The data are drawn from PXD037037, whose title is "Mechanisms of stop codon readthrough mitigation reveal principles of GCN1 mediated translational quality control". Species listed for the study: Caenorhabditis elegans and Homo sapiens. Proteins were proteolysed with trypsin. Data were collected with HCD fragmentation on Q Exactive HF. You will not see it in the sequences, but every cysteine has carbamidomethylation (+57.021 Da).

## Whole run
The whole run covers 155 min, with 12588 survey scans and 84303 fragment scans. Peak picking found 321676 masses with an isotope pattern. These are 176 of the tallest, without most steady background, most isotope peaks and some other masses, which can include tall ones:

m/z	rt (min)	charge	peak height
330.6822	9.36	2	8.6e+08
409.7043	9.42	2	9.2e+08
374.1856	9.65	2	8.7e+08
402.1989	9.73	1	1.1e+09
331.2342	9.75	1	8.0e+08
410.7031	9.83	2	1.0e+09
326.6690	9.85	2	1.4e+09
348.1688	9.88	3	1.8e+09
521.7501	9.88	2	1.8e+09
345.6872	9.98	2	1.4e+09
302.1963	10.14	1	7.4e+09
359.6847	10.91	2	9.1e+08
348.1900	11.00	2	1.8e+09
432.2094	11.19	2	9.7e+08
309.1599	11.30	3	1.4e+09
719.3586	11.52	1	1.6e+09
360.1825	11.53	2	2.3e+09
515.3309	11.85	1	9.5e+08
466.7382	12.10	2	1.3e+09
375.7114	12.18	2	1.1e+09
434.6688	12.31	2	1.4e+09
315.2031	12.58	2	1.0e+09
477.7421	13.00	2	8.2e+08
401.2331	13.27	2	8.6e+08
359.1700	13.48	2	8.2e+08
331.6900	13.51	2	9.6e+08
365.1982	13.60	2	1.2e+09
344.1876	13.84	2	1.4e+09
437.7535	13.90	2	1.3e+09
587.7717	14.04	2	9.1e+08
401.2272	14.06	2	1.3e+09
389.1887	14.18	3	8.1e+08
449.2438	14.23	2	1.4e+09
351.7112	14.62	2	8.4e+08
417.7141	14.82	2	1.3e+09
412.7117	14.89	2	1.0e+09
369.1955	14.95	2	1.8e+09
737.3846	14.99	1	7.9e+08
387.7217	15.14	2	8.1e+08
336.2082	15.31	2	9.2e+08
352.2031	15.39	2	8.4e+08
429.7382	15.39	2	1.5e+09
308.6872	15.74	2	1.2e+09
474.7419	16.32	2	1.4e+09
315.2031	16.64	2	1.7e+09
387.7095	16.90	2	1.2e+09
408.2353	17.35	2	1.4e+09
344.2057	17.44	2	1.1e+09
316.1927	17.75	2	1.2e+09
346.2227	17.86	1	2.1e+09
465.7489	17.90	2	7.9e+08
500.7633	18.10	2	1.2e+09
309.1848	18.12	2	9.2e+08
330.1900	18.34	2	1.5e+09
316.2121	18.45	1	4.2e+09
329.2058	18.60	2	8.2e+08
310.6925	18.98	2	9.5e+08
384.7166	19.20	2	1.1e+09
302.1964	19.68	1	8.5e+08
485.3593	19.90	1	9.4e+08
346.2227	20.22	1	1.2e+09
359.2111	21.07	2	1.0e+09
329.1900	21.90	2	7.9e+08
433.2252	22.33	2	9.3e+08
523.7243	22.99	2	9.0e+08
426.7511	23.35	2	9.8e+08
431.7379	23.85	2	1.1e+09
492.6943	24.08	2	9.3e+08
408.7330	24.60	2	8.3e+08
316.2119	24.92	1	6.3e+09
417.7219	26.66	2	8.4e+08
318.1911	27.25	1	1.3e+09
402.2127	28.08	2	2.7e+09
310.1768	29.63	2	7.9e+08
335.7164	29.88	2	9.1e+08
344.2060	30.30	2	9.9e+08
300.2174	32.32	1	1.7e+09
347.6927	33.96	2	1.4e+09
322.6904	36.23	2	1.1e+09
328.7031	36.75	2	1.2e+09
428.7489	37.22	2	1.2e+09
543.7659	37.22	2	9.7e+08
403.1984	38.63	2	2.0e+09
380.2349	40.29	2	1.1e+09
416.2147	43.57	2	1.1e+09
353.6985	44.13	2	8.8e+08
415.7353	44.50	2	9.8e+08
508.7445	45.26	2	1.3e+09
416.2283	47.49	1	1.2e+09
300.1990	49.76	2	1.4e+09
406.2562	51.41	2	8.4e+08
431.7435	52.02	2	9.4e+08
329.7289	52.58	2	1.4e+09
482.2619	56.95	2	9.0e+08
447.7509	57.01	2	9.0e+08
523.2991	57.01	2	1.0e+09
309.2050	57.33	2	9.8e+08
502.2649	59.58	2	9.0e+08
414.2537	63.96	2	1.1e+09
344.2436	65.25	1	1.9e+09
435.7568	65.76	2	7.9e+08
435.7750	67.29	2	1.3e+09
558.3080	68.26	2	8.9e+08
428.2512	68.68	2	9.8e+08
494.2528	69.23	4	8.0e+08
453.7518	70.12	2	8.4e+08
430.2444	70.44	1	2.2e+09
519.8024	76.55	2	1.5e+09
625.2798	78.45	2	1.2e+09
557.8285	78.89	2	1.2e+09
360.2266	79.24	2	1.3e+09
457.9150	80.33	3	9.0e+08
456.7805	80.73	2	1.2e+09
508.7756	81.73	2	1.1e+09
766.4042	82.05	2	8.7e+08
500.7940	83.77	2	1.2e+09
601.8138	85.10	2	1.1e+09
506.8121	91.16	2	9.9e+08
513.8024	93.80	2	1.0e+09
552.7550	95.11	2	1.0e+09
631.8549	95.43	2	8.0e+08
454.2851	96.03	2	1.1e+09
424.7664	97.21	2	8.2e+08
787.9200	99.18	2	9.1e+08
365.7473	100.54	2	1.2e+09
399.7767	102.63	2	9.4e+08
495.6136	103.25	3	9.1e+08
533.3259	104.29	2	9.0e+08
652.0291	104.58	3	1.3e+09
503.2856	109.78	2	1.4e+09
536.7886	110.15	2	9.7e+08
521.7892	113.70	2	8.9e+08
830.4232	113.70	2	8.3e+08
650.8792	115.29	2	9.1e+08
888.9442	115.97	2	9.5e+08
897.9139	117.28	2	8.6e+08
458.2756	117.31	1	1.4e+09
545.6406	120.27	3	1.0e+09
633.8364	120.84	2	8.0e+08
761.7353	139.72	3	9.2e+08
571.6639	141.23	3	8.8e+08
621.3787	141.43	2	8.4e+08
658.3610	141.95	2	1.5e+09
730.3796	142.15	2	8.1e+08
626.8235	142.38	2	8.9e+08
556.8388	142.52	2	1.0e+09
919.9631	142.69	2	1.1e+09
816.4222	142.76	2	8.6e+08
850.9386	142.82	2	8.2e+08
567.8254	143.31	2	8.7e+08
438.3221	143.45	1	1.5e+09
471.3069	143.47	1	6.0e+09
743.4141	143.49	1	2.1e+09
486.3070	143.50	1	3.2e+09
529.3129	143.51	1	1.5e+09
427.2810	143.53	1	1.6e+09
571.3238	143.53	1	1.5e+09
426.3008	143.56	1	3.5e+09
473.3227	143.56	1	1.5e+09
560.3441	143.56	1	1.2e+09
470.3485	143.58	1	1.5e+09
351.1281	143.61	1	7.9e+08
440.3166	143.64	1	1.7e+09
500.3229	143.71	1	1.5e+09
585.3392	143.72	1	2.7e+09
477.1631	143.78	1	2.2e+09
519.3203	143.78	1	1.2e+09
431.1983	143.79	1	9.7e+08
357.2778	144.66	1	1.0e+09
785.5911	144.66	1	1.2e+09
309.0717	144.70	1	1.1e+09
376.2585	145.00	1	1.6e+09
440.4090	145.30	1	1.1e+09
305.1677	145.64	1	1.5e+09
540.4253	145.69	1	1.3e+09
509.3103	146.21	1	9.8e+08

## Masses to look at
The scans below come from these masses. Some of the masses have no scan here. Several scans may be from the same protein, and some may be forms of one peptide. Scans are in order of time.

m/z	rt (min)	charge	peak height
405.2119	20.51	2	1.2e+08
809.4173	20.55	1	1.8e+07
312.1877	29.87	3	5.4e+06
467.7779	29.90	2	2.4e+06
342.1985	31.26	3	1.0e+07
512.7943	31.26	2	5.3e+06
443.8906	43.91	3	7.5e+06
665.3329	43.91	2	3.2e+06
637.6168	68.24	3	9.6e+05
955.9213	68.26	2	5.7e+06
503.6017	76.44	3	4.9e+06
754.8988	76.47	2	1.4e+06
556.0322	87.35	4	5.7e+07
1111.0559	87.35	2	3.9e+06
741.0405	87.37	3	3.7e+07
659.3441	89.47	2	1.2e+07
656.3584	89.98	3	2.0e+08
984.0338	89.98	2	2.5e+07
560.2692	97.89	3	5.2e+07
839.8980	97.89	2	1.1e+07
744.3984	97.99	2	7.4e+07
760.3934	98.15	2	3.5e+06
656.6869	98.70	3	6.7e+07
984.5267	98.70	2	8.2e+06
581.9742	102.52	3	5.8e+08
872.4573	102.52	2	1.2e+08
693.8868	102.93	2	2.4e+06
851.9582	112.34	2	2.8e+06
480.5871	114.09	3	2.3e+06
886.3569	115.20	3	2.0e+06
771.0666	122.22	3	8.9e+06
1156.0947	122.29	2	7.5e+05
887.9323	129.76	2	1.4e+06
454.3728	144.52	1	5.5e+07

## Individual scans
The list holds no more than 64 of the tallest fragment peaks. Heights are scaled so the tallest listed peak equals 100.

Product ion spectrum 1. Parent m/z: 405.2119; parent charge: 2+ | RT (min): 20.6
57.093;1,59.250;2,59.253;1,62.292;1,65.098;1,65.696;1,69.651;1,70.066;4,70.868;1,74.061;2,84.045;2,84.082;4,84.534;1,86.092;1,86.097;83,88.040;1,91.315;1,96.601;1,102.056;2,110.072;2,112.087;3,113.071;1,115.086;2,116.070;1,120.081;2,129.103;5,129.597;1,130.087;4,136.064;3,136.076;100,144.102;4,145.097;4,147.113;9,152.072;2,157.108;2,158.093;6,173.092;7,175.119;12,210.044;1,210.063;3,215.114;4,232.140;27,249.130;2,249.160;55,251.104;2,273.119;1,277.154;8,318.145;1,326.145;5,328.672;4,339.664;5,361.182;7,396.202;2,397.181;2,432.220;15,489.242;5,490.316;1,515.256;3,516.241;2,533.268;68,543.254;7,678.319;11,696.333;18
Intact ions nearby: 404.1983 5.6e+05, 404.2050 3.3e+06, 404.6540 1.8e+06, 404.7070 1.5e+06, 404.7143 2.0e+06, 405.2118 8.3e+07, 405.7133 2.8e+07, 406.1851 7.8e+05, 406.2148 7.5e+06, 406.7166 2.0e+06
Peak identities: immonium T 74.061; immonium E-H2O 84.045; immonium L/I 86.097; immonium E 102.056; immonium R-NH3 112.087; immonium Y 136.076; TA-CO internal 145.097; y1-H2O 157.108; y1-NH3 158.093; TA internal 173.092; y1 175.119; y2-NH3 215.114; y2 232.140; a2 249.160; b2 277.154; y6-H2O++ 339.664; y3 361.182; precursor-H2O++ 396.202; y4 432.220; y5-H2O 515.256; y5-NH3 516.241; y5 533.268; y6-H2O 678.319; y6 696.333
Sequences that fit:
#1 LYTAEGR, 99%

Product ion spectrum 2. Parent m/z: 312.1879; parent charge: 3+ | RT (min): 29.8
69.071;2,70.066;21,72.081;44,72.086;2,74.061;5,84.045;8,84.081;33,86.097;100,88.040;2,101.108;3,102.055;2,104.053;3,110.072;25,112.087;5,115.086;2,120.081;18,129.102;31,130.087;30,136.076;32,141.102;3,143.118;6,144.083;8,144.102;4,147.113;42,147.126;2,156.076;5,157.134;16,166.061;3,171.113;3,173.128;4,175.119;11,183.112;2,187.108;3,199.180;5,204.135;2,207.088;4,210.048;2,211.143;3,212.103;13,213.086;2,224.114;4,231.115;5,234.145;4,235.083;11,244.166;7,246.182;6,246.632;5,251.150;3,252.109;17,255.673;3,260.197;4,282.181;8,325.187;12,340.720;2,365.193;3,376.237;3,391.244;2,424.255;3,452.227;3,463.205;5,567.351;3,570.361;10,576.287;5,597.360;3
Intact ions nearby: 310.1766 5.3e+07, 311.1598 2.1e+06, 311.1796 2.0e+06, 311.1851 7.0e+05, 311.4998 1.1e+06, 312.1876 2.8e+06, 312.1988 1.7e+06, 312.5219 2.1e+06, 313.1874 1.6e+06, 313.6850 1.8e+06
Peak identities: immonium P 70.066; immonium V 72.081; y1++ 74.061; immonium K-NH3 84.081; immonium L/I 86.097; immonium K 101.108; immonium H 110.072; y1-H2O 129.102; y1-NH3 130.087; y1 147.113; PN internal 212.103; NH-CO internal 224.114; y2 246.182; NH internal 252.109; PNI internal 325.187; b3 365.193; PNIV internal 424.255; NHPN internal 463.205; y5 570.361; b5 576.287
Sequences that fit:
#1 LNHPNIVK, 95%

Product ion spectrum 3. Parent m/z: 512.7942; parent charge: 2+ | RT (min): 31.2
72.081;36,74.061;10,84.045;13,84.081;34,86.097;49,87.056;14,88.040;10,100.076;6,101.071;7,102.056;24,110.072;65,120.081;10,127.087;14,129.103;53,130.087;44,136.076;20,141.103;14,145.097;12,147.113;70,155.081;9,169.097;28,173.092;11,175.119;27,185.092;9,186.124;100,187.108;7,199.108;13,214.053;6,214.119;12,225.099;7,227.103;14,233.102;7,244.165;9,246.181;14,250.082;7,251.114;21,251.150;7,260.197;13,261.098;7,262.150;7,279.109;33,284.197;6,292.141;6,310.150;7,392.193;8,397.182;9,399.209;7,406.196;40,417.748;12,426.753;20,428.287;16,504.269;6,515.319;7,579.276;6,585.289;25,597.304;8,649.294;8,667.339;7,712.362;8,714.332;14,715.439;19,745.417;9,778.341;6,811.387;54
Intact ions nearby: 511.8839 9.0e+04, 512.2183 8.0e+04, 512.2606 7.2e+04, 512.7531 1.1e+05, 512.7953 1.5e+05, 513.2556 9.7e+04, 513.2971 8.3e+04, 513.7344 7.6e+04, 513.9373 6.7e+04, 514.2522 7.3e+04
Peak identities: immonium T 74.061; immonium K-NH3 84.081; immonium L/I 86.097; immonium H 110.072; y1-H2O 129.103; y1-NH3 130.087; a2 145.097; y1 147.113; b2-H2O 155.081; b2 173.092; y2 260.197; b3-H2O 292.141; b3 310.150; b4 397.182; y8-H2O++ 417.748; y8++ 426.753; y4 428.287; y5 515.319; b6 597.304; y7 715.439
Sequences that fit:
#1 ATHSLSPALK, 99%

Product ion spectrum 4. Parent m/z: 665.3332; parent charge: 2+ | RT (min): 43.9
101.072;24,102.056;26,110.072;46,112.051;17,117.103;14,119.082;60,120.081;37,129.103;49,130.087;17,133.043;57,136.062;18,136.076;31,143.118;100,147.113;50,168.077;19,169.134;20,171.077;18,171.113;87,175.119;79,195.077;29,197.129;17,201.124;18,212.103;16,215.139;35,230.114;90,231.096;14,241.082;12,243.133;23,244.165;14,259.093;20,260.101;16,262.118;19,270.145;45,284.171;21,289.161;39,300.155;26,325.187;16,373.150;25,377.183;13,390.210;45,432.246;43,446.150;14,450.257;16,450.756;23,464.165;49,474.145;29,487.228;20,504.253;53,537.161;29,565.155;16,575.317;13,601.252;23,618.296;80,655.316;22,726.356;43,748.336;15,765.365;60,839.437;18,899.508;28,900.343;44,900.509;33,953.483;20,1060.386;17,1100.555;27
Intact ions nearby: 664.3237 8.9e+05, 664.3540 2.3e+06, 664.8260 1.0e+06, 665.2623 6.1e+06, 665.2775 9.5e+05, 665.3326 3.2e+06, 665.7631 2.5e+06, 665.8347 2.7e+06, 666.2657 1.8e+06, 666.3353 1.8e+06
Peak identities: immonium Q 101.072; immonium H 110.072; immonium F 120.081; y1-H2O 129.103; y1-NH3 130.087; y1 147.113; b2-H2O 212.103; b2 230.114; y2 284.171; b3 377.183; y6 655.316; y7 726.356; y8 839.437; y9 953.483; y10 1100.555
Sequences that fit:
#1 TQFNLAANDAHK, 99%

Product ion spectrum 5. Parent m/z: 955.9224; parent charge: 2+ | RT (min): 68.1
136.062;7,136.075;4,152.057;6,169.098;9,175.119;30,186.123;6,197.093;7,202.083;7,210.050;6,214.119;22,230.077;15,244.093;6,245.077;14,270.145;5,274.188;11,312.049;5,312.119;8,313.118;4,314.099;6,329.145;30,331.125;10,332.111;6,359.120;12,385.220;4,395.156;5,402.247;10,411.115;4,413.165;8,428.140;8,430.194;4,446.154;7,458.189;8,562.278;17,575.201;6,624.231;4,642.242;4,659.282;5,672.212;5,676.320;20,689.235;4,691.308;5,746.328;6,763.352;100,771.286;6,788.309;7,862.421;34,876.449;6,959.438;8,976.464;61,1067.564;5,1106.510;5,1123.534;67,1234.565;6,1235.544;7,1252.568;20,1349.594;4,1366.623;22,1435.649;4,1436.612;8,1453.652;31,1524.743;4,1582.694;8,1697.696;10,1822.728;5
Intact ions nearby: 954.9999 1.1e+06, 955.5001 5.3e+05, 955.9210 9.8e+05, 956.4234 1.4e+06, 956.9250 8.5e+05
Peak identities: y1 175.119; a2 186.123; b2-NH3 197.093; SN internal 202.083; b2 214.119; ND internal 230.077; NE internal 244.093; DE internal 245.077; y2 274.188; b3-NH3 312.119; DES-H2O internal 314.099; b3 329.145; ESN internal 331.125; DES internal 332.111; NDE internal 359.120; y3-NH3 385.220; y3 402.247; a4 430.194; NDES internal 446.154; b4 458.189; y4 562.278; b6-NH3 642.242; y5 676.320; y6-NH3 746.328; y6 763.352; b7-NH3 771.286; b7 788.309; y7 862.421; y8-NH3 959.438; y8 976.464; y9-NH3 1106.510; y9 1123.534; y10-H2O 1234.565; y10-NH3 1235.544; y10 1252.568; y11-NH3 1349.594; y11 1366.623; y12-H2O 1435.649; y12-NH3 1436.612; y12 1453.652; y13 1582.694
Sequences that fit:
#1 VNDESNEFNVSNCQVR, 99%

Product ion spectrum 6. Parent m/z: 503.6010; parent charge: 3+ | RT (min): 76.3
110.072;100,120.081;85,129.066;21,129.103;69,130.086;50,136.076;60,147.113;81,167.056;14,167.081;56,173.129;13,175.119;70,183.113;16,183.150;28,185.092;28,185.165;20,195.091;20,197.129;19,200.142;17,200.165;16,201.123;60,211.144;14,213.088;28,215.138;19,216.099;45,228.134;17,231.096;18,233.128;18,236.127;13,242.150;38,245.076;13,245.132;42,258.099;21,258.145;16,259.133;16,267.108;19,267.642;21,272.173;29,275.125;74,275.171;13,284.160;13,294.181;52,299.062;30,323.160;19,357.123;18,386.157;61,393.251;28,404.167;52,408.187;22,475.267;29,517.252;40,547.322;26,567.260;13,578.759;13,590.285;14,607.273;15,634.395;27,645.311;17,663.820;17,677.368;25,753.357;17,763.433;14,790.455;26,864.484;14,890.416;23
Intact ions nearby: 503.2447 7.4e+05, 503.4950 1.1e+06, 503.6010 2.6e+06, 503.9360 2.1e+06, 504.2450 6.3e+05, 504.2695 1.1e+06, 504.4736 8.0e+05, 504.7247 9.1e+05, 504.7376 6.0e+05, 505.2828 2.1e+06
Peak identities: immonium H 110.072; immonium F 120.081; y1-H2O 129.103; y1-NH3 130.086; y1 147.113; y3++ 197.129; b4++ 259.133; b2 275.125; y2 294.181; b5++ 323.160; b3-H2O 386.157; y3 393.251; b3 404.167; b4 517.252; y5 634.395; b5 645.311; y11-H2O++ 677.368; y6 763.433; y7 864.484
Sequences that fit:
#1 HHELQTELQVFK, 99%

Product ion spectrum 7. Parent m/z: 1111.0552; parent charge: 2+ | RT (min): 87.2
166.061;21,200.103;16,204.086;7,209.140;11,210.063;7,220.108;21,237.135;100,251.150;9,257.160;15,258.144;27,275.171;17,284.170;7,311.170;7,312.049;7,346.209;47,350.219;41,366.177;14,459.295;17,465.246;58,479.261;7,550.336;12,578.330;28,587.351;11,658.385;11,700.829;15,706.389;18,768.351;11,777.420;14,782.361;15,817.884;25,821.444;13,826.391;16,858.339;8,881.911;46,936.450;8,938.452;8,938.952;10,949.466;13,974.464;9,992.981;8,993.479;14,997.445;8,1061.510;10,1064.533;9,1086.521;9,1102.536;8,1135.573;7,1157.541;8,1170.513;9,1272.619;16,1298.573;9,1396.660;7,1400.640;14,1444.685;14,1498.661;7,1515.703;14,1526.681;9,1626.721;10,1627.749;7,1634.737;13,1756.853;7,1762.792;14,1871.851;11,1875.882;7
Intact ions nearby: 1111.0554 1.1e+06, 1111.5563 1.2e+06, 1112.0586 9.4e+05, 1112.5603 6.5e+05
Peak identities: QA internal 200.103; a2 209.140; b2 237.135; HL internal 251.150; y2-H2O 257.160; y2-NH3 258.144; y2 275.171; y3 346.209; b3 350.219; HLD internal 366.177; y4 459.295; b4 465.246; HLDI internal 479.261; a5 550.336; b5 578.330; y5 587.351; y6 658.385; b13++ 700.829; b6 706.389; b7 777.420; b14++ 782.361; b15++ 817.884; y7 821.444; b16++ 881.911; y17++ 936.450; b17++ 938.452; b17++ isotope 938.952; b9 949.466; y18++ 992.981; y18++ isotope 993.479; y19++ 1061.510; y9 1064.533; b10 1086.521; precursor-NH3++ 1102.536; y10 1135.573; y11 1272.619; b13 1400.640; y13 1444.685; y14 1515.703; y15-NH3 1626.721; b15 1634.737; y16 1756.853; b16 1762.792; y17 1871.851; b17 1875.882
Sequences that fit:
#1 VHLDIQAGDHAQDYAQIAQK, 99%

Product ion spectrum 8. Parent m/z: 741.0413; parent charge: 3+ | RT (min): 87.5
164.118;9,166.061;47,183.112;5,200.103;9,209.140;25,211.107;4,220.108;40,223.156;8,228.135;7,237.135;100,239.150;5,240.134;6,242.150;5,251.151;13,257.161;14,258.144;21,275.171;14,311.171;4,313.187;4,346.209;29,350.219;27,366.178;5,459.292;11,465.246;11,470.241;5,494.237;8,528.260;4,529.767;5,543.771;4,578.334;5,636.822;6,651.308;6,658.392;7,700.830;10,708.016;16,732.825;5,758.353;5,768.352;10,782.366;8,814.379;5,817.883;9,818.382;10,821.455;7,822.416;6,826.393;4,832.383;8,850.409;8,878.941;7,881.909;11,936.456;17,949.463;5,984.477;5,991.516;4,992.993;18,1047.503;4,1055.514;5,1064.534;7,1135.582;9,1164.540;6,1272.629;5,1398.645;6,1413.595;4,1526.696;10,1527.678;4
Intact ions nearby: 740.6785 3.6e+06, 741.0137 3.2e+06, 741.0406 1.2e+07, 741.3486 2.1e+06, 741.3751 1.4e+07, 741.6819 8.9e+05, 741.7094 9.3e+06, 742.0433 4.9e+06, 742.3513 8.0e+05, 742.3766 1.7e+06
Same neutral mass as scan 7, at another charge and at about the same time. Shared peaks include scan 7's y4, y6, y7, y9, y10, y11, y17++ and y18++.
Peak identities: QA internal 200.103; a2 209.140; HL-CO internal 223.156; b2 237.135; IQ internal 242.150; HL internal 251.151; y2-H2O 257.161; y2-NH3 258.144; y2 275.171; IQA internal 313.187; y3 346.209; b3 350.219; HLD internal 366.178; y4 459.292; b4 465.246; b10++ 543.771; b5 578.334; y11++ 636.822; y6 658.392; b13++ 700.830; y19+++ 708.016; y14++ 758.353; b14++ 782.366; b15++ 817.883; b15++ isotope 818.382; y7 821.455; y16++ 878.941; b16++ 881.909; y17++ 936.456; b9 949.463; y18-NH3++ 984.477; y18++ 992.993; y9-NH3 1047.503; y9 1064.534; y10 1135.582; y11 1272.629
Sequences that fit:
#1 VHLDIQAGDHAQDYAQIAQK, 99%

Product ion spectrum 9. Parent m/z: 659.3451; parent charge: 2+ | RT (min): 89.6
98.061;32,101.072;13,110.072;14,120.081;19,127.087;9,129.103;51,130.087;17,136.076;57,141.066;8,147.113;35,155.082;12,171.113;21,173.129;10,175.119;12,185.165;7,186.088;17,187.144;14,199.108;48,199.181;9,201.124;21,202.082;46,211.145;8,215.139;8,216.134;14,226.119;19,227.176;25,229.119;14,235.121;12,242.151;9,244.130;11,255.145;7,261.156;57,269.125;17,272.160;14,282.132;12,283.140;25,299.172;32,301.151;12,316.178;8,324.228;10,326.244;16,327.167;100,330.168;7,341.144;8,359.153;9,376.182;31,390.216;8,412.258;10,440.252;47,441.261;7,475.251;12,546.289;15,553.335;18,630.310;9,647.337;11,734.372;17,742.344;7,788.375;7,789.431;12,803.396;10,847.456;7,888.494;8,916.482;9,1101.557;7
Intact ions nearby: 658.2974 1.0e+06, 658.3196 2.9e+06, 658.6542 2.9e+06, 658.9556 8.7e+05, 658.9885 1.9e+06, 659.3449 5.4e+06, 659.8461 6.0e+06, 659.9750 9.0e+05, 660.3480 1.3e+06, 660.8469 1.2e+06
Peak identities: immonium Q 101.072; y1-H2O 129.103; y1-NH3 130.087; y1 147.113; b2 202.082; b3-H2O 283.140; b3 301.151; y3 390.216; y7 789.431; y8 888.494
Sequences that fit:
#1 SNVEVGTQLGWK, 85%
#2 other, 15%

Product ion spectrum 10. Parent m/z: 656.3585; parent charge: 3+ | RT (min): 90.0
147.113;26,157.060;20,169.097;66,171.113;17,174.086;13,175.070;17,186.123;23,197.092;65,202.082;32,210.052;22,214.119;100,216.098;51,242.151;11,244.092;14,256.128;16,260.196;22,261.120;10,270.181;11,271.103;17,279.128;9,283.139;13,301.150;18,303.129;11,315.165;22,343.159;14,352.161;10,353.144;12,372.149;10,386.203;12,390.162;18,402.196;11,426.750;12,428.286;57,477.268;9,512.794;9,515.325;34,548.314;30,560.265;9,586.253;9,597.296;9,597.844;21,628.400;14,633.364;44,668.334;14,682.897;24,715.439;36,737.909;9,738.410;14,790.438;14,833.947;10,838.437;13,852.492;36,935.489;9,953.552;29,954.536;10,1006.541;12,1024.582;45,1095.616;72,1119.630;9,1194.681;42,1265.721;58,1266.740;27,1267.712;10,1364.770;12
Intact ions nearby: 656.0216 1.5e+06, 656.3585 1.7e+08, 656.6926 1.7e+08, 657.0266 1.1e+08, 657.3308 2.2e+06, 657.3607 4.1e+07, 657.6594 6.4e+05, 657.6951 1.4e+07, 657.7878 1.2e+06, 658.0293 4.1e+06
Against scan 3, this peptide measures about 942.48 Da heavier. Recurring here: scan 3's y1, y2, y4, y5, y7 and y8++.
Peak identities: y1 147.113; SS-H2O internal 157.060; PA internal 169.097; VA internal 171.113; NS-CO internal 174.086; SS internal 175.070; a2 186.123; b2-NH3 197.092; NS internal 202.082; b2 214.119; SQ internal 216.098; AVA internal 242.151; SPA internal 256.128; y2 260.196; VAV internal 270.181; b3-H2O 283.139; b3 301.150; SSQ internal 303.129; SQV internal 315.165; SQVA internal 386.203; SSSQ internal 390.162; SSQV internal 402.196; y8++ 426.750; y4 428.286; y9++ 477.268; y10++ 512.794; y5 515.325; y11++ 548.314; b6-NH3 586.253; y12++ 597.844; y6 628.400; y13++ 633.364; y14++ 682.897; y7 715.439; y15-NH3++ 738.410; y16++ 790.438; y17++ 833.947; y8 852.492; y9 953.552; y10 1024.582; y11 1095.616; y12 1194.681; y13 1265.721; y14 1364.770
Sequences that fit:
#1 VNSSSQVAVAATHSLSPALK, 99%

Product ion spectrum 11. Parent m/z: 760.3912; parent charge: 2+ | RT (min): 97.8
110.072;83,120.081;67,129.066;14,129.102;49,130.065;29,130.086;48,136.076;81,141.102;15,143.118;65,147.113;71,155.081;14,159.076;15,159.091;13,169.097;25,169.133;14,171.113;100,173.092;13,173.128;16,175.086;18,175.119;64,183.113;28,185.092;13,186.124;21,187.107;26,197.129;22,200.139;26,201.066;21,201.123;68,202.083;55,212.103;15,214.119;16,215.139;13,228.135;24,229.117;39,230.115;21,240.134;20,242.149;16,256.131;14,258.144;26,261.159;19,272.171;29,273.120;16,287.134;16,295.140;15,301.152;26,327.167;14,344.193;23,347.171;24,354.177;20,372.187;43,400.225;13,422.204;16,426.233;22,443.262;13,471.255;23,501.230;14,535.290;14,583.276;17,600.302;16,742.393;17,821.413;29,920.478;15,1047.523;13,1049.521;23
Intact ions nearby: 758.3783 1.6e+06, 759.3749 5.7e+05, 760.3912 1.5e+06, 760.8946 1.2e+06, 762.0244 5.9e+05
Peak identities: y1-H2O 129.102; y1-NH3 130.086; a2 143.118; y1 147.113; immonium W 159.091; b2 171.113; b3-H2O 240.134; b3 258.144; ASN internal 273.120; GTQ internal 287.134; SNV internal 301.152; a4 344.193; y2-H2O 347.171; b4-H2O 354.177; b4 372.187; y3 422.204; a5 443.262; b5 471.255; y4 535.290; b6-NH3 583.276; b6 600.302; y7 821.413; y8 920.478; y9 1049.521
Sequences that fit:
#1 VASNVEVGTQLGW[Dioxidation]K, 90%

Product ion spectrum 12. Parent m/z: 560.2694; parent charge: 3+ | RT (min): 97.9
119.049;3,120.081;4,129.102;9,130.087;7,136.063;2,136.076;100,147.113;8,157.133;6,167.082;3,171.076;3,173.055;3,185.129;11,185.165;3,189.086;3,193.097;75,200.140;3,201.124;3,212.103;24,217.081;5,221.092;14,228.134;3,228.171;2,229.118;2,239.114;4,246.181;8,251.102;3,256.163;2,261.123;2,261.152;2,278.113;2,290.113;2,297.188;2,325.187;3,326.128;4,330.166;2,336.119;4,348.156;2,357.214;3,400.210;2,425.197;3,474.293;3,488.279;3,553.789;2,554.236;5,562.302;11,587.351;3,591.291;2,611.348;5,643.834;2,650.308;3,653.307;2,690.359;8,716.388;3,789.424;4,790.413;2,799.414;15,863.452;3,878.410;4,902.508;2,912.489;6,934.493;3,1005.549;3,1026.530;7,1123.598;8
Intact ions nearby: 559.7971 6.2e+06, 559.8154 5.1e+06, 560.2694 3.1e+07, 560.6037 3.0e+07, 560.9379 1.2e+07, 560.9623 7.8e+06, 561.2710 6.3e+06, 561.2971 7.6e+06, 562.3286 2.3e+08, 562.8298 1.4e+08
Peak identities: y1-H2O 129.102; y1-NH3 130.087; immonium Y 136.076; y1 147.113; GD internal 173.055; a2 193.097; NI-CO internal 200.140; VE-CO internal 201.124; PN internal 212.103; b2 221.092; NI internal 228.134; y2-H2O 228.171; VE internal 229.118; y2 246.181; YP internal 261.123; b3 278.113; PNI internal 325.187; GMH internal 326.128; YGD internal 336.119; y3-H2O 357.214; y7++ 400.210; GMHV internal 425.197; y4 474.293; y10-NH3++ 553.789; y10++ 562.302; y5 611.348; y11++ 643.834; PNIGMH internal 650.308; y7 799.414; y8 912.489; y9 1026.530; y10 1123.598
Sequences that fit:
#1 GYGDYPNIGMHVEVK, 99%

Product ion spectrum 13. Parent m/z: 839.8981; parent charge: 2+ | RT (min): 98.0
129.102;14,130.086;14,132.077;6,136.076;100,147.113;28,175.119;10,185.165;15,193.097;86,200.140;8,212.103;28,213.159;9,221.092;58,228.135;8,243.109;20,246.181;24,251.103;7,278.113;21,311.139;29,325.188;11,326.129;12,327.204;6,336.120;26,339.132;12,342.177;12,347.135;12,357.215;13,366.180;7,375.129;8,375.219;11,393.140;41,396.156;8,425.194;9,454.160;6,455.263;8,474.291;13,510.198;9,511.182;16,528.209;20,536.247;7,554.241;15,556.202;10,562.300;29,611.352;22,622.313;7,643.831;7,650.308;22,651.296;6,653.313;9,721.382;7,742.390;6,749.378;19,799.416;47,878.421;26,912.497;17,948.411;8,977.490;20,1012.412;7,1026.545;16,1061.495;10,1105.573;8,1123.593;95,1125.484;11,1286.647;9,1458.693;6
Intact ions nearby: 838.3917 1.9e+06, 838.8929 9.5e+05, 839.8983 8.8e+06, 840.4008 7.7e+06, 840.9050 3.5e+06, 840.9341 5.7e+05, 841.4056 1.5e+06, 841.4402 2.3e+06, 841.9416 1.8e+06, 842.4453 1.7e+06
Same neutral mass as scan 12, at another charge and at about the same time. Shared peaks include that scan's y4, y5, y7, y8, y9, y10, y10++ and y11++.
Peak identities: y1-H2O 129.102; y1-NH3 130.086; immonium Y 136.076; y1 147.113; a2 193.097; NI-CO internal 200.140; PN internal 212.103; b2 221.092; NI internal 228.135; y2 246.181; b3 278.113; PNI internal 325.188; GMH internal 326.129; YGD internal 336.120; y3-H2O 357.215; HVE internal 366.180; b4-H2O 375.129; b4 393.140; GMHV internal 425.194; y4 474.291; a5 528.209; b5 556.202; y10++ 562.300; y5 611.352; y11++ 643.831; PNIGMH internal 650.308; y6 742.390; y7 799.416; y8 912.497; y9 1026.545; y10-H2O 1105.573; y10 1123.593; y11 1286.647; y13 1458.693
Sequences that fit:
#1 GYGDYPNIGMHVEVK, 99%

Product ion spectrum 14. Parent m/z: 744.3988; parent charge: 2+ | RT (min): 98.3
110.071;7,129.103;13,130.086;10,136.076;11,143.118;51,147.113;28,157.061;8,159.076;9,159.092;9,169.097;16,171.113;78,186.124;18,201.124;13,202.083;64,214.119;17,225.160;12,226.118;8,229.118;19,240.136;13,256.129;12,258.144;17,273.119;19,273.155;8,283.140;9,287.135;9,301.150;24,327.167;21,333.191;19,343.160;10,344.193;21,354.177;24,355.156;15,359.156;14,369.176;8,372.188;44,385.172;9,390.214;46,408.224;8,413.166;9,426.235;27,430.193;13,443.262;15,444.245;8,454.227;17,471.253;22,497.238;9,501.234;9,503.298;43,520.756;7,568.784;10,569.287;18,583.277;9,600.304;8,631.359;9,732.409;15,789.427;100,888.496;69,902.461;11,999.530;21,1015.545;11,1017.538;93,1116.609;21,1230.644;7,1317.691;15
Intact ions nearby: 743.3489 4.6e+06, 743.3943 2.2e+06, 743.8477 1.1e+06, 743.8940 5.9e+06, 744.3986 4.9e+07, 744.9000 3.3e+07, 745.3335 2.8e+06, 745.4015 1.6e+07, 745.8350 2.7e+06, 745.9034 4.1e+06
Compared with scan 11, the neutral mass is about 31.98 Da lighter. Shared peaks include that scan's b2, b3, b4, b5, b6 and y1. Shifted by that mass: that scan's y3 to 390.214, y4 to 503.298, y7 to 789.427, y8 to 888.496, y9 to 1017.538.
Peak identities: y1-H2O 129.103; y1-NH3 130.086; a2 143.118; y1 147.113; AS internal 159.076; immonium W 159.092; b2 171.113; NV-CO internal 186.124; VE-CO internal 201.124; SN internal 202.083; NV internal 214.119; VE internal 229.118; b3-H2O 240.136; b3 258.144; ASN internal 273.119; SNV-H2O internal 283.140; GTQ internal 287.135; SNV internal 301.150; y2 333.191; NVE internal 343.160; a4 344.193; b4-H2O 354.177; b4-NH3 355.156; b4 372.188; y3 390.214; SNVE internal 430.193; a5 443.262; b5-NH3 454.227; b5 471.253; y4 503.298; b6-NH3 583.277; b6 600.304; y5 631.359; y6 732.409; y7 789.427; y8 888.496; y9-H2O 999.530; y9 1017.538; y10 1116.609; y11 1230.644; y12 1317.691
Sequences that fit:
#1 VASNVEVGTQLGWK, 99%

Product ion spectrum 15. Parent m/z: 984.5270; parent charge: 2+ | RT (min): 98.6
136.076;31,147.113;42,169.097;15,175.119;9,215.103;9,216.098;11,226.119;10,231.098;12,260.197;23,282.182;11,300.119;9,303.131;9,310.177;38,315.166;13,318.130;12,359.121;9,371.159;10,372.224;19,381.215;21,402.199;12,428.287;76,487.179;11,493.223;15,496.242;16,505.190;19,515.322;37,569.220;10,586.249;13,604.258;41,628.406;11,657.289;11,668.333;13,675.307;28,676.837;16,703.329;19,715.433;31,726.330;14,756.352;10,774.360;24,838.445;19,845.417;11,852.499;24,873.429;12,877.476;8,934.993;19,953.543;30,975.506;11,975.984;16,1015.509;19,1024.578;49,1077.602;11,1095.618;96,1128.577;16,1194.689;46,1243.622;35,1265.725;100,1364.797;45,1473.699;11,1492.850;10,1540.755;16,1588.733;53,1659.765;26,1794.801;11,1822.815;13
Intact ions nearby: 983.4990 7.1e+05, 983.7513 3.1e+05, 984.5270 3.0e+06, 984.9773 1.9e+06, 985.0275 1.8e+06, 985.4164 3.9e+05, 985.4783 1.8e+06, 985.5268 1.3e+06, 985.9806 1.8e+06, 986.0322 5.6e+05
Against scan 10, the neutral mass is about 0.99 Da heavier. Shared peaks include scan 10's y7, y8, y9, y10, y11, y12, y13 and y14. Moved by the same mass: scan 10's b2 to 215.103.
Peak identities: y1 147.113; PA internal 169.097; b2 215.103; SQ internal 216.098; y2 260.197; PAL internal 282.182; SSQ internal 303.131; SQV internal 315.166; b4-H2O 371.159; SSQV internal 402.199; y4 428.287; y5 515.322; b6-H2O 586.249; b6 604.258; y6 628.406; b7 703.329; y7 715.433; b8-H2O 756.352; b8 774.360; y8 852.499; b9 873.429; y18++ 877.476; y19++ 934.993; y9 953.543; precursor-H2O++ 975.506; b11 1015.509; y10 1024.578; y11-H2O 1077.602; y11 1095.618; y12 1194.689; y13 1265.725; y14 1364.797; y15 1492.850; b16 1540.755
Sequences that fit:
#1 VN[Deamidated]SSSQVAVAATHSLSPALK, 99%

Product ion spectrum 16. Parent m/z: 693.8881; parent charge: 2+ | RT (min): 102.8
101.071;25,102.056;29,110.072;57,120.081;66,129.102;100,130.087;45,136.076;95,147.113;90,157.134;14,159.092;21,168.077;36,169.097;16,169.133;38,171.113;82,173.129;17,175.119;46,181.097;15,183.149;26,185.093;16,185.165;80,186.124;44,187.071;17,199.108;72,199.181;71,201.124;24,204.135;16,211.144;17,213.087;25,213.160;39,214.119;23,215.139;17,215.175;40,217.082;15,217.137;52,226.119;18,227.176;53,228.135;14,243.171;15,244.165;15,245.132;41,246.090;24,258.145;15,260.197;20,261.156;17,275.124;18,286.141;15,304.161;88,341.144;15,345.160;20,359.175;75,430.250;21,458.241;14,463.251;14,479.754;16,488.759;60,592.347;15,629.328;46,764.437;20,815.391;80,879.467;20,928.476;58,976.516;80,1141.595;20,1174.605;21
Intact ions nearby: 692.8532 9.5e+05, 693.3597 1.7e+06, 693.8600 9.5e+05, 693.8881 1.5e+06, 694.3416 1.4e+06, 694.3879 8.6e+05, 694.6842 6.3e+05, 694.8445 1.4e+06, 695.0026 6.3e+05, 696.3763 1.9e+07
Peak identities: immonium Q 101.071; immonium F 120.081; y1-H2O 129.102; y1-NH3 130.087; y1 147.113; a2 185.165; b2 213.160; y2-NH3 258.145; y9-H2O++ 479.754; y9++ 488.759; y5 592.347; y7 764.437; y8 879.467; y9 976.516; y11 1174.605
Sequences that fit:
#1 VLPTPDTAAFVQK, 99%

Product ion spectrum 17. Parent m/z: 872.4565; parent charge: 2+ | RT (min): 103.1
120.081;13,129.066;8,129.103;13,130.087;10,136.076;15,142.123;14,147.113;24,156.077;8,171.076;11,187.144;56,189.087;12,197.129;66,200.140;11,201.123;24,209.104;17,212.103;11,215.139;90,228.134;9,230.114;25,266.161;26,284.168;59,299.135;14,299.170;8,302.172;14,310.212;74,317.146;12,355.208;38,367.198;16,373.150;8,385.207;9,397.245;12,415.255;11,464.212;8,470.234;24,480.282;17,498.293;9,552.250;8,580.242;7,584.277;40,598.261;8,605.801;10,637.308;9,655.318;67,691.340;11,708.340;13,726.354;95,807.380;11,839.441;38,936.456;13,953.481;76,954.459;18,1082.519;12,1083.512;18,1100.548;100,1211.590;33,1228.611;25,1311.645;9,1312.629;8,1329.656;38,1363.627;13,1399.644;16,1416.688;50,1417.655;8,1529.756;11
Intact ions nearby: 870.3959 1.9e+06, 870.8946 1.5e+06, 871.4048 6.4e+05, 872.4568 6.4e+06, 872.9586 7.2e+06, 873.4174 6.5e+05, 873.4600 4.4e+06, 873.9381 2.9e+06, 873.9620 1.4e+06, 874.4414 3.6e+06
Relative to scan 4, this peptide measures about 414.25 Da heavier. The peaks in common include that scan's y1, y2, y6, y7, y8, y9 and y10.
Peak identities: immonium F 120.081; y1-H2O 129.103; y1-NH3 130.087; y1 147.113; ST-H2O internal 171.076; a2 187.144; ST internal 189.087; b2-H2O 197.129; NL-CO internal 200.140; LS internal 201.123; AH internal 209.104; TQ-H2O internal 212.103; b2 215.139; NL internal 228.134; TQ internal 230.114; y2-H2O 266.161; y2 284.168; STQ-H2O internal 299.135; NLA internal 299.170; TLS internal 302.172; b3-H2O 310.212; STQ internal 317.146; y3 355.208; b4-H2O 397.245; b4 415.255; STQF internal 464.212; y4 470.234; b5-H2O 498.293; y5 584.277; y11-H2O++ 605.801; y6-H2O 637.308; y6 655.318; y7-H2O 708.340; y7 726.354; y8 839.441; y9-NH3 936.456; y9 953.481; y10-NH3 1083.512; y10 1100.548; y11-NH3 1211.590; y11 1228.611; y12-H2O 1311.645; y12-NH3 1312.629; y12 1329.656; y13-NH3 1399.644; y13 1416.688; y14 1529.756
Sequences that fit:
#1 LTLSTQFNLAANDAHK, 99%

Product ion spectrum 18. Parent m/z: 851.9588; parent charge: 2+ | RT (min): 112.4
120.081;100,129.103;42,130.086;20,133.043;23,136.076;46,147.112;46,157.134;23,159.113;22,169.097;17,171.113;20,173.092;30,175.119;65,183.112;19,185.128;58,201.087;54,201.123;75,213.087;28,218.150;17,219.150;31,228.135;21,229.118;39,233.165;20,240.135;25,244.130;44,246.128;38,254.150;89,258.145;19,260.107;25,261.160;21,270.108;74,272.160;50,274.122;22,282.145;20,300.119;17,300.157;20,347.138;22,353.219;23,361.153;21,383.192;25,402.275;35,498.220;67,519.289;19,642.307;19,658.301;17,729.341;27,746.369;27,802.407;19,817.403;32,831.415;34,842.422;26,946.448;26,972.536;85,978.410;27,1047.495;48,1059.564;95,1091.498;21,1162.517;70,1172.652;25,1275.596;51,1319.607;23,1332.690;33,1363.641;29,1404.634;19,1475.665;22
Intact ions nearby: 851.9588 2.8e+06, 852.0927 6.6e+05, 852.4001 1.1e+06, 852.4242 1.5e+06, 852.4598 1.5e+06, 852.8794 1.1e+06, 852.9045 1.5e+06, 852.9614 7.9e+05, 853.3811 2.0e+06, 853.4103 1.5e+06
Peak identities: y1-H2O 129.103; y1-NH3 130.086; immonium C(cam) 133.043; y1 147.112; a2 157.134; b2 185.128; y2-NH3 201.123; y2 218.150; ASV-H2O internal 240.135; b3-H2O 254.150; ASV internal 258.145; b3 272.160; SPD internal 300.119; SVC internal 347.138; b4-H2O 353.219; CIS internal 361.153; y4 402.275; y10 972.536; y11 1059.564; y12 1172.652; y13 1332.690
Sequences that fit:
#1 IASVCISPDSTAVAIAK, 99%
Probably mixed in: EVAELDTDNWENIR, 2+, precursor 852.40. Ions: y1 175.119; b2 229.118; b3 300.157; y6 831.415; y9 1162.517; y10 1275.596; y11 1404.634

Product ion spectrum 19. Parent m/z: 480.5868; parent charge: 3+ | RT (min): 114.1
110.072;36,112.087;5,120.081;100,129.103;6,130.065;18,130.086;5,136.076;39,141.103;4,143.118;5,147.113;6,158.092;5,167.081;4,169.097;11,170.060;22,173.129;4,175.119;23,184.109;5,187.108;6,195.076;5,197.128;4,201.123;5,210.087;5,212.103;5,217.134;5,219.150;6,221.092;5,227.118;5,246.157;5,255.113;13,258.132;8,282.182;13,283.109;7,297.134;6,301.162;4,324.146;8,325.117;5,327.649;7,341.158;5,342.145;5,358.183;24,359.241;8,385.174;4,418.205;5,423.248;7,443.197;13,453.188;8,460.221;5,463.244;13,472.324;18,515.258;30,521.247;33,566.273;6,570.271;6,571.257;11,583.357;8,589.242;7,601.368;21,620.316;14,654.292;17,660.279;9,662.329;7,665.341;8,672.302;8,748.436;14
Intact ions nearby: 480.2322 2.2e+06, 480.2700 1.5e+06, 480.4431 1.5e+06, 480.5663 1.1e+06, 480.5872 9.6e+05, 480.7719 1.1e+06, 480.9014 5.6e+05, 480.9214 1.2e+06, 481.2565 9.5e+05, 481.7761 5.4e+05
Peak identities: immonium H 110.072; immonium R-NH3 112.087; immonium F 120.081; y1-NH3 158.092; y1 175.119; y4++ 258.132; b2 324.146; y3 418.205; b3 453.188; y4 515.258; b4 566.273; y5 662.329; b5 665.341
Sequences that fit:
#1 WHELVIFPNER, 99%

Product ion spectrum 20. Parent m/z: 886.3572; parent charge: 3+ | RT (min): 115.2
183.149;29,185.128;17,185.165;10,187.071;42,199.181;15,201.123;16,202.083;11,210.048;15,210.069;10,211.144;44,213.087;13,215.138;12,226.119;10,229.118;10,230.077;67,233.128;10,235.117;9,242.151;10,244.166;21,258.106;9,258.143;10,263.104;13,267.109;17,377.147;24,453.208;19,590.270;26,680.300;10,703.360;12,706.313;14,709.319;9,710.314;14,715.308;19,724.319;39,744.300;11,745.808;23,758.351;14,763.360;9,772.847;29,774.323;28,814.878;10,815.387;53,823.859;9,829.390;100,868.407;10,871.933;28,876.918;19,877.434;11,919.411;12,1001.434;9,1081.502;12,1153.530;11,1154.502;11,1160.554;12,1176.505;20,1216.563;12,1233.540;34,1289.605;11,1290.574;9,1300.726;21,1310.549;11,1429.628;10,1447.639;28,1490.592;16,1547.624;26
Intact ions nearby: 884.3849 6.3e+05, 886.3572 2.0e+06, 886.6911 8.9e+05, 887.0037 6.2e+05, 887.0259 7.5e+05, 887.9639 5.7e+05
Peak identities: a2 202.083; b2 230.077; b3 377.147; y3 453.208; y4 590.270; y5 703.360; y12++ 745.808; y13++ 774.323; y14++ 823.859; y7 919.411; y9 1176.505; y10 1233.540; y12 1490.592; y13 1547.624
Sequences that fit:
#1 DNFWEM[Oxidation]GDVGPCGPCSEIHYDR, 99%

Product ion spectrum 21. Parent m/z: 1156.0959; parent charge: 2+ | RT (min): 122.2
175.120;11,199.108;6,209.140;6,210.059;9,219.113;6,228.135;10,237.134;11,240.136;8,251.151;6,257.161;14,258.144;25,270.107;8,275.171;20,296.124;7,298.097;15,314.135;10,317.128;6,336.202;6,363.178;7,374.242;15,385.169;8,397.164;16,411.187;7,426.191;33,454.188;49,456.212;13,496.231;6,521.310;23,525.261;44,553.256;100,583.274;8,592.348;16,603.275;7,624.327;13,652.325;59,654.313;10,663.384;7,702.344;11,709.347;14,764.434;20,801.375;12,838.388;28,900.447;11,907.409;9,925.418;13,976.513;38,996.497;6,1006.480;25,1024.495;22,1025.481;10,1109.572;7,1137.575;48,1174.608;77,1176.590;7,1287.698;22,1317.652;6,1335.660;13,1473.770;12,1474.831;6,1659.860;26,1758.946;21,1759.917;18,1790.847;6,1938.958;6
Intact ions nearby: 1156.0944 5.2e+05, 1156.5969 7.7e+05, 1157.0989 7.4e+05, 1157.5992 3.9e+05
Relative to scan 16, the neutral mass is about 924.42 Da heavier. The peaks in common include scan 16's y5, y7, y9 and y11. Shifted by that mass: scan 16's b2 to 1137.575 (b11 here).
Peak identities: PT internal 199.108; HV-CO internal 209.140; AF internal 219.113; VQ internal 228.135; HV internal 237.134; y2-H2O 257.161; y2-NH3 258.144; y2 275.171; TPD-H2O internal 296.124; CH internal 298.097; TPD internal 314.135; b3 317.128; HVV internal 336.202; y3 374.242; VCH internal 397.164; PTPD internal 411.187; a4 426.191; b4 454.188; PDTAA internal 456.212; VCHV internal 496.231; y4 521.310; a5 525.261; b5 553.256; PTPDTA internal 583.274; y5 592.348; PDTAAF internal 603.275; a6 624.327; b6 652.325; y6 663.384; b7 709.347; y7 764.434; b8 838.388; b9-H2O 907.409; b9 925.418; y9 976.513; a10 996.497; b10-H2O 1006.480; b10 1024.495; a11 1109.572; b11 1137.575; y11 1174.608; y12 1287.698; b13-H2O 1317.652; y16 1659.860; y17 1758.946
Sequences that fit:
#1 GVCHVVGESVLPTPDTAAFVQK, 99%

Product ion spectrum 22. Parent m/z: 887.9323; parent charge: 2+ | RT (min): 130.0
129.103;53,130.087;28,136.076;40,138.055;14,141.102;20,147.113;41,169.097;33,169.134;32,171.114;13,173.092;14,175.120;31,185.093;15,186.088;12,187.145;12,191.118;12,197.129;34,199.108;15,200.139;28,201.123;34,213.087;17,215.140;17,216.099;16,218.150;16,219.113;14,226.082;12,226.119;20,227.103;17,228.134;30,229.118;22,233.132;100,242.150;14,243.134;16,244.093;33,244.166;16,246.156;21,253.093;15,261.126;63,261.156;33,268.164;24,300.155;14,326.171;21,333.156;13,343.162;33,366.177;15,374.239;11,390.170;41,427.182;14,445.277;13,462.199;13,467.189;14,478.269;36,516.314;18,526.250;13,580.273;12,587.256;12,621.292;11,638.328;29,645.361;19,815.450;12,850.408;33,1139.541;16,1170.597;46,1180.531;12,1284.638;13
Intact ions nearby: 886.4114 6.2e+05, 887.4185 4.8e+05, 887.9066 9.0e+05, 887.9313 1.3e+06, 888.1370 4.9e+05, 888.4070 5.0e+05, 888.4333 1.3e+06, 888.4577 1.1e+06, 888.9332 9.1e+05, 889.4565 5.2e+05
Peak identities: y1-H2O 129.103; y1-NH3 130.087; y1 147.113; b2-CH4SO 197.129; a2 233.132; b2 261.126; y2 261.156; EAV internal 300.155; b3-CH4SO 326.171; y3 374.239; b3 390.170; PEEA internal 427.182; y4 445.277; y5 516.314; PEEAV internal 526.250; b5-H2O 587.256; y6 645.361; y8 815.450; y11 1170.597; y12 1284.638
Sequences that fit:
#1 M[Oxidation]IETNPEEAVEAALNK, 99%

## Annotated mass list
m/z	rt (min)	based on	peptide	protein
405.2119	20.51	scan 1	LYTAEGR	tmed-4
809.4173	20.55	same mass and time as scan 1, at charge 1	LYTAEGR	tmed-4
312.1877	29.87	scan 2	LNHPNIVK	gsk-3 (or a close relative)
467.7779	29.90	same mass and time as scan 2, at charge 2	LNHPNIVK	gsk-3 (or a close relative)
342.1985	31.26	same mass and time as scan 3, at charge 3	ATHSLSPALK	vdac-1
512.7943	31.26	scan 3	ATHSLSPALK	vdac-1
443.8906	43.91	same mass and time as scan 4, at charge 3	TQFNLAANDAHK	vdac-1
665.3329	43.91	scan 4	TQFNLAANDAHK	vdac-1
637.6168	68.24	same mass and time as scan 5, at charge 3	VNDESNEFNVSNCQVR	aars-2
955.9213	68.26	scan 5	VNDESNEFNVSNCQVR	aars-2
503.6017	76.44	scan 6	HHELQTELQVFK	Xenotropic and polytropic retrovirus receptor 1 homolog (Q9XX10)
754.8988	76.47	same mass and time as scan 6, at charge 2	HHELQTELQVFK	Xenotropic and polytropic retrovirus receptor 1 homolog (Q9XX10)
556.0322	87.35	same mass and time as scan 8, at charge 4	VHLDIQAGDHAQDYAQIAQK	tmed-4
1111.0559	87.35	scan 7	VHLDIQAGDHAQDYAQIAQK	tmed-4
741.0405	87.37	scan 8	VHLDIQAGDHAQDYAQIAQK	tmed-4
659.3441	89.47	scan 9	SNVEVGTQLGWK	vdac-1
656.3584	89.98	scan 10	VNSSSQVAVAATHSLSPALK	vdac-1
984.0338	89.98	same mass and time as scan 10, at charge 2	VNSSSQVAVAATHSLSPALK	vdac-1
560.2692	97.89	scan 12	GYGDYPNIGMHVEVK	tmed-4
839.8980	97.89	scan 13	GYGDYPNIGMHVEVK	tmed-4
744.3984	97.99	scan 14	VASNVEVGTQLGWK	vdac-1
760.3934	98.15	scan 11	VASNVEVGTQLGW[Dioxidation]K	vdac-1
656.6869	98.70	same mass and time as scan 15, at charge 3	VN[Deamidated]SSSQVAVAATHSLSPALK	vdac-1
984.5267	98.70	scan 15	VN[Deamidated]SSSQVAVAATHSLSPALK	vdac-1
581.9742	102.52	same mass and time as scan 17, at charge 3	LTLSTQFNLAANDAHK	vdac-1
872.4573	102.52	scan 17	LTLSTQFNLAANDAHK	vdac-1
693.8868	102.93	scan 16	VLPTPDTAAFVQK	ER membrane protein complex subunit 10 (Q9XWP1)
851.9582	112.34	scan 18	IASVCISPDSTAVAIAK	edc-4
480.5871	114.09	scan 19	WHELVIFPNER	dpf-3
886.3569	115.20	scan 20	DNFWEM[Oxidation]GDVGPCGPCSEIHYDR	aars-2
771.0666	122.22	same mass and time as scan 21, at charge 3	GVCHVVGESVLPTPDTAAFVQK	ER membrane protein complex subunit 10 (Q9XWP1)
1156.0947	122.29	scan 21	GVCHVVGESVLPTPDTAAFVQK	ER membrane protein complex subunit 10 (Q9XWP1)
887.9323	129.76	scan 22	M[Oxidation]IETNPEEAVEAALNK	edc-4
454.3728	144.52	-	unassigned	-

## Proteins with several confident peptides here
- Scans 1, 7, 8, 12 and 13: 3 peptides of GOLD domain-containing protein (tmed-4, Q9U1Z4). These scans cover residues 54-68, 79-85 and 115-134 of its 211 residues.
- Scans 3, 4, 9, 10, 11, 14, 15 and 17: 6 peptides of Probable voltage-dependent anion-selective channel (vdac-1, Q21752). These scans cover residues 198-211 and 237-272 of its 283 residues.
- Scans 5 and 20: 2 peptides of Alanine--tRNA ligase, cytoplasmic (aars-2, O01541). These scans cover residues 173-194 and 555-570 of its 968 residues.
- Scans 16 and 21: 2 peptides of ER membrane protein complex subunit 10 (CELE_Y43F8C.7, Q9XWP1). These scans cover residues 164-185 of its 236 residues.
- Scans 18 and 22: 2 peptides of FHA domain-containing protein (edc-4, A0A8S4QCB9). These scans cover residues 242-258 and 696-711 of its 845 residues.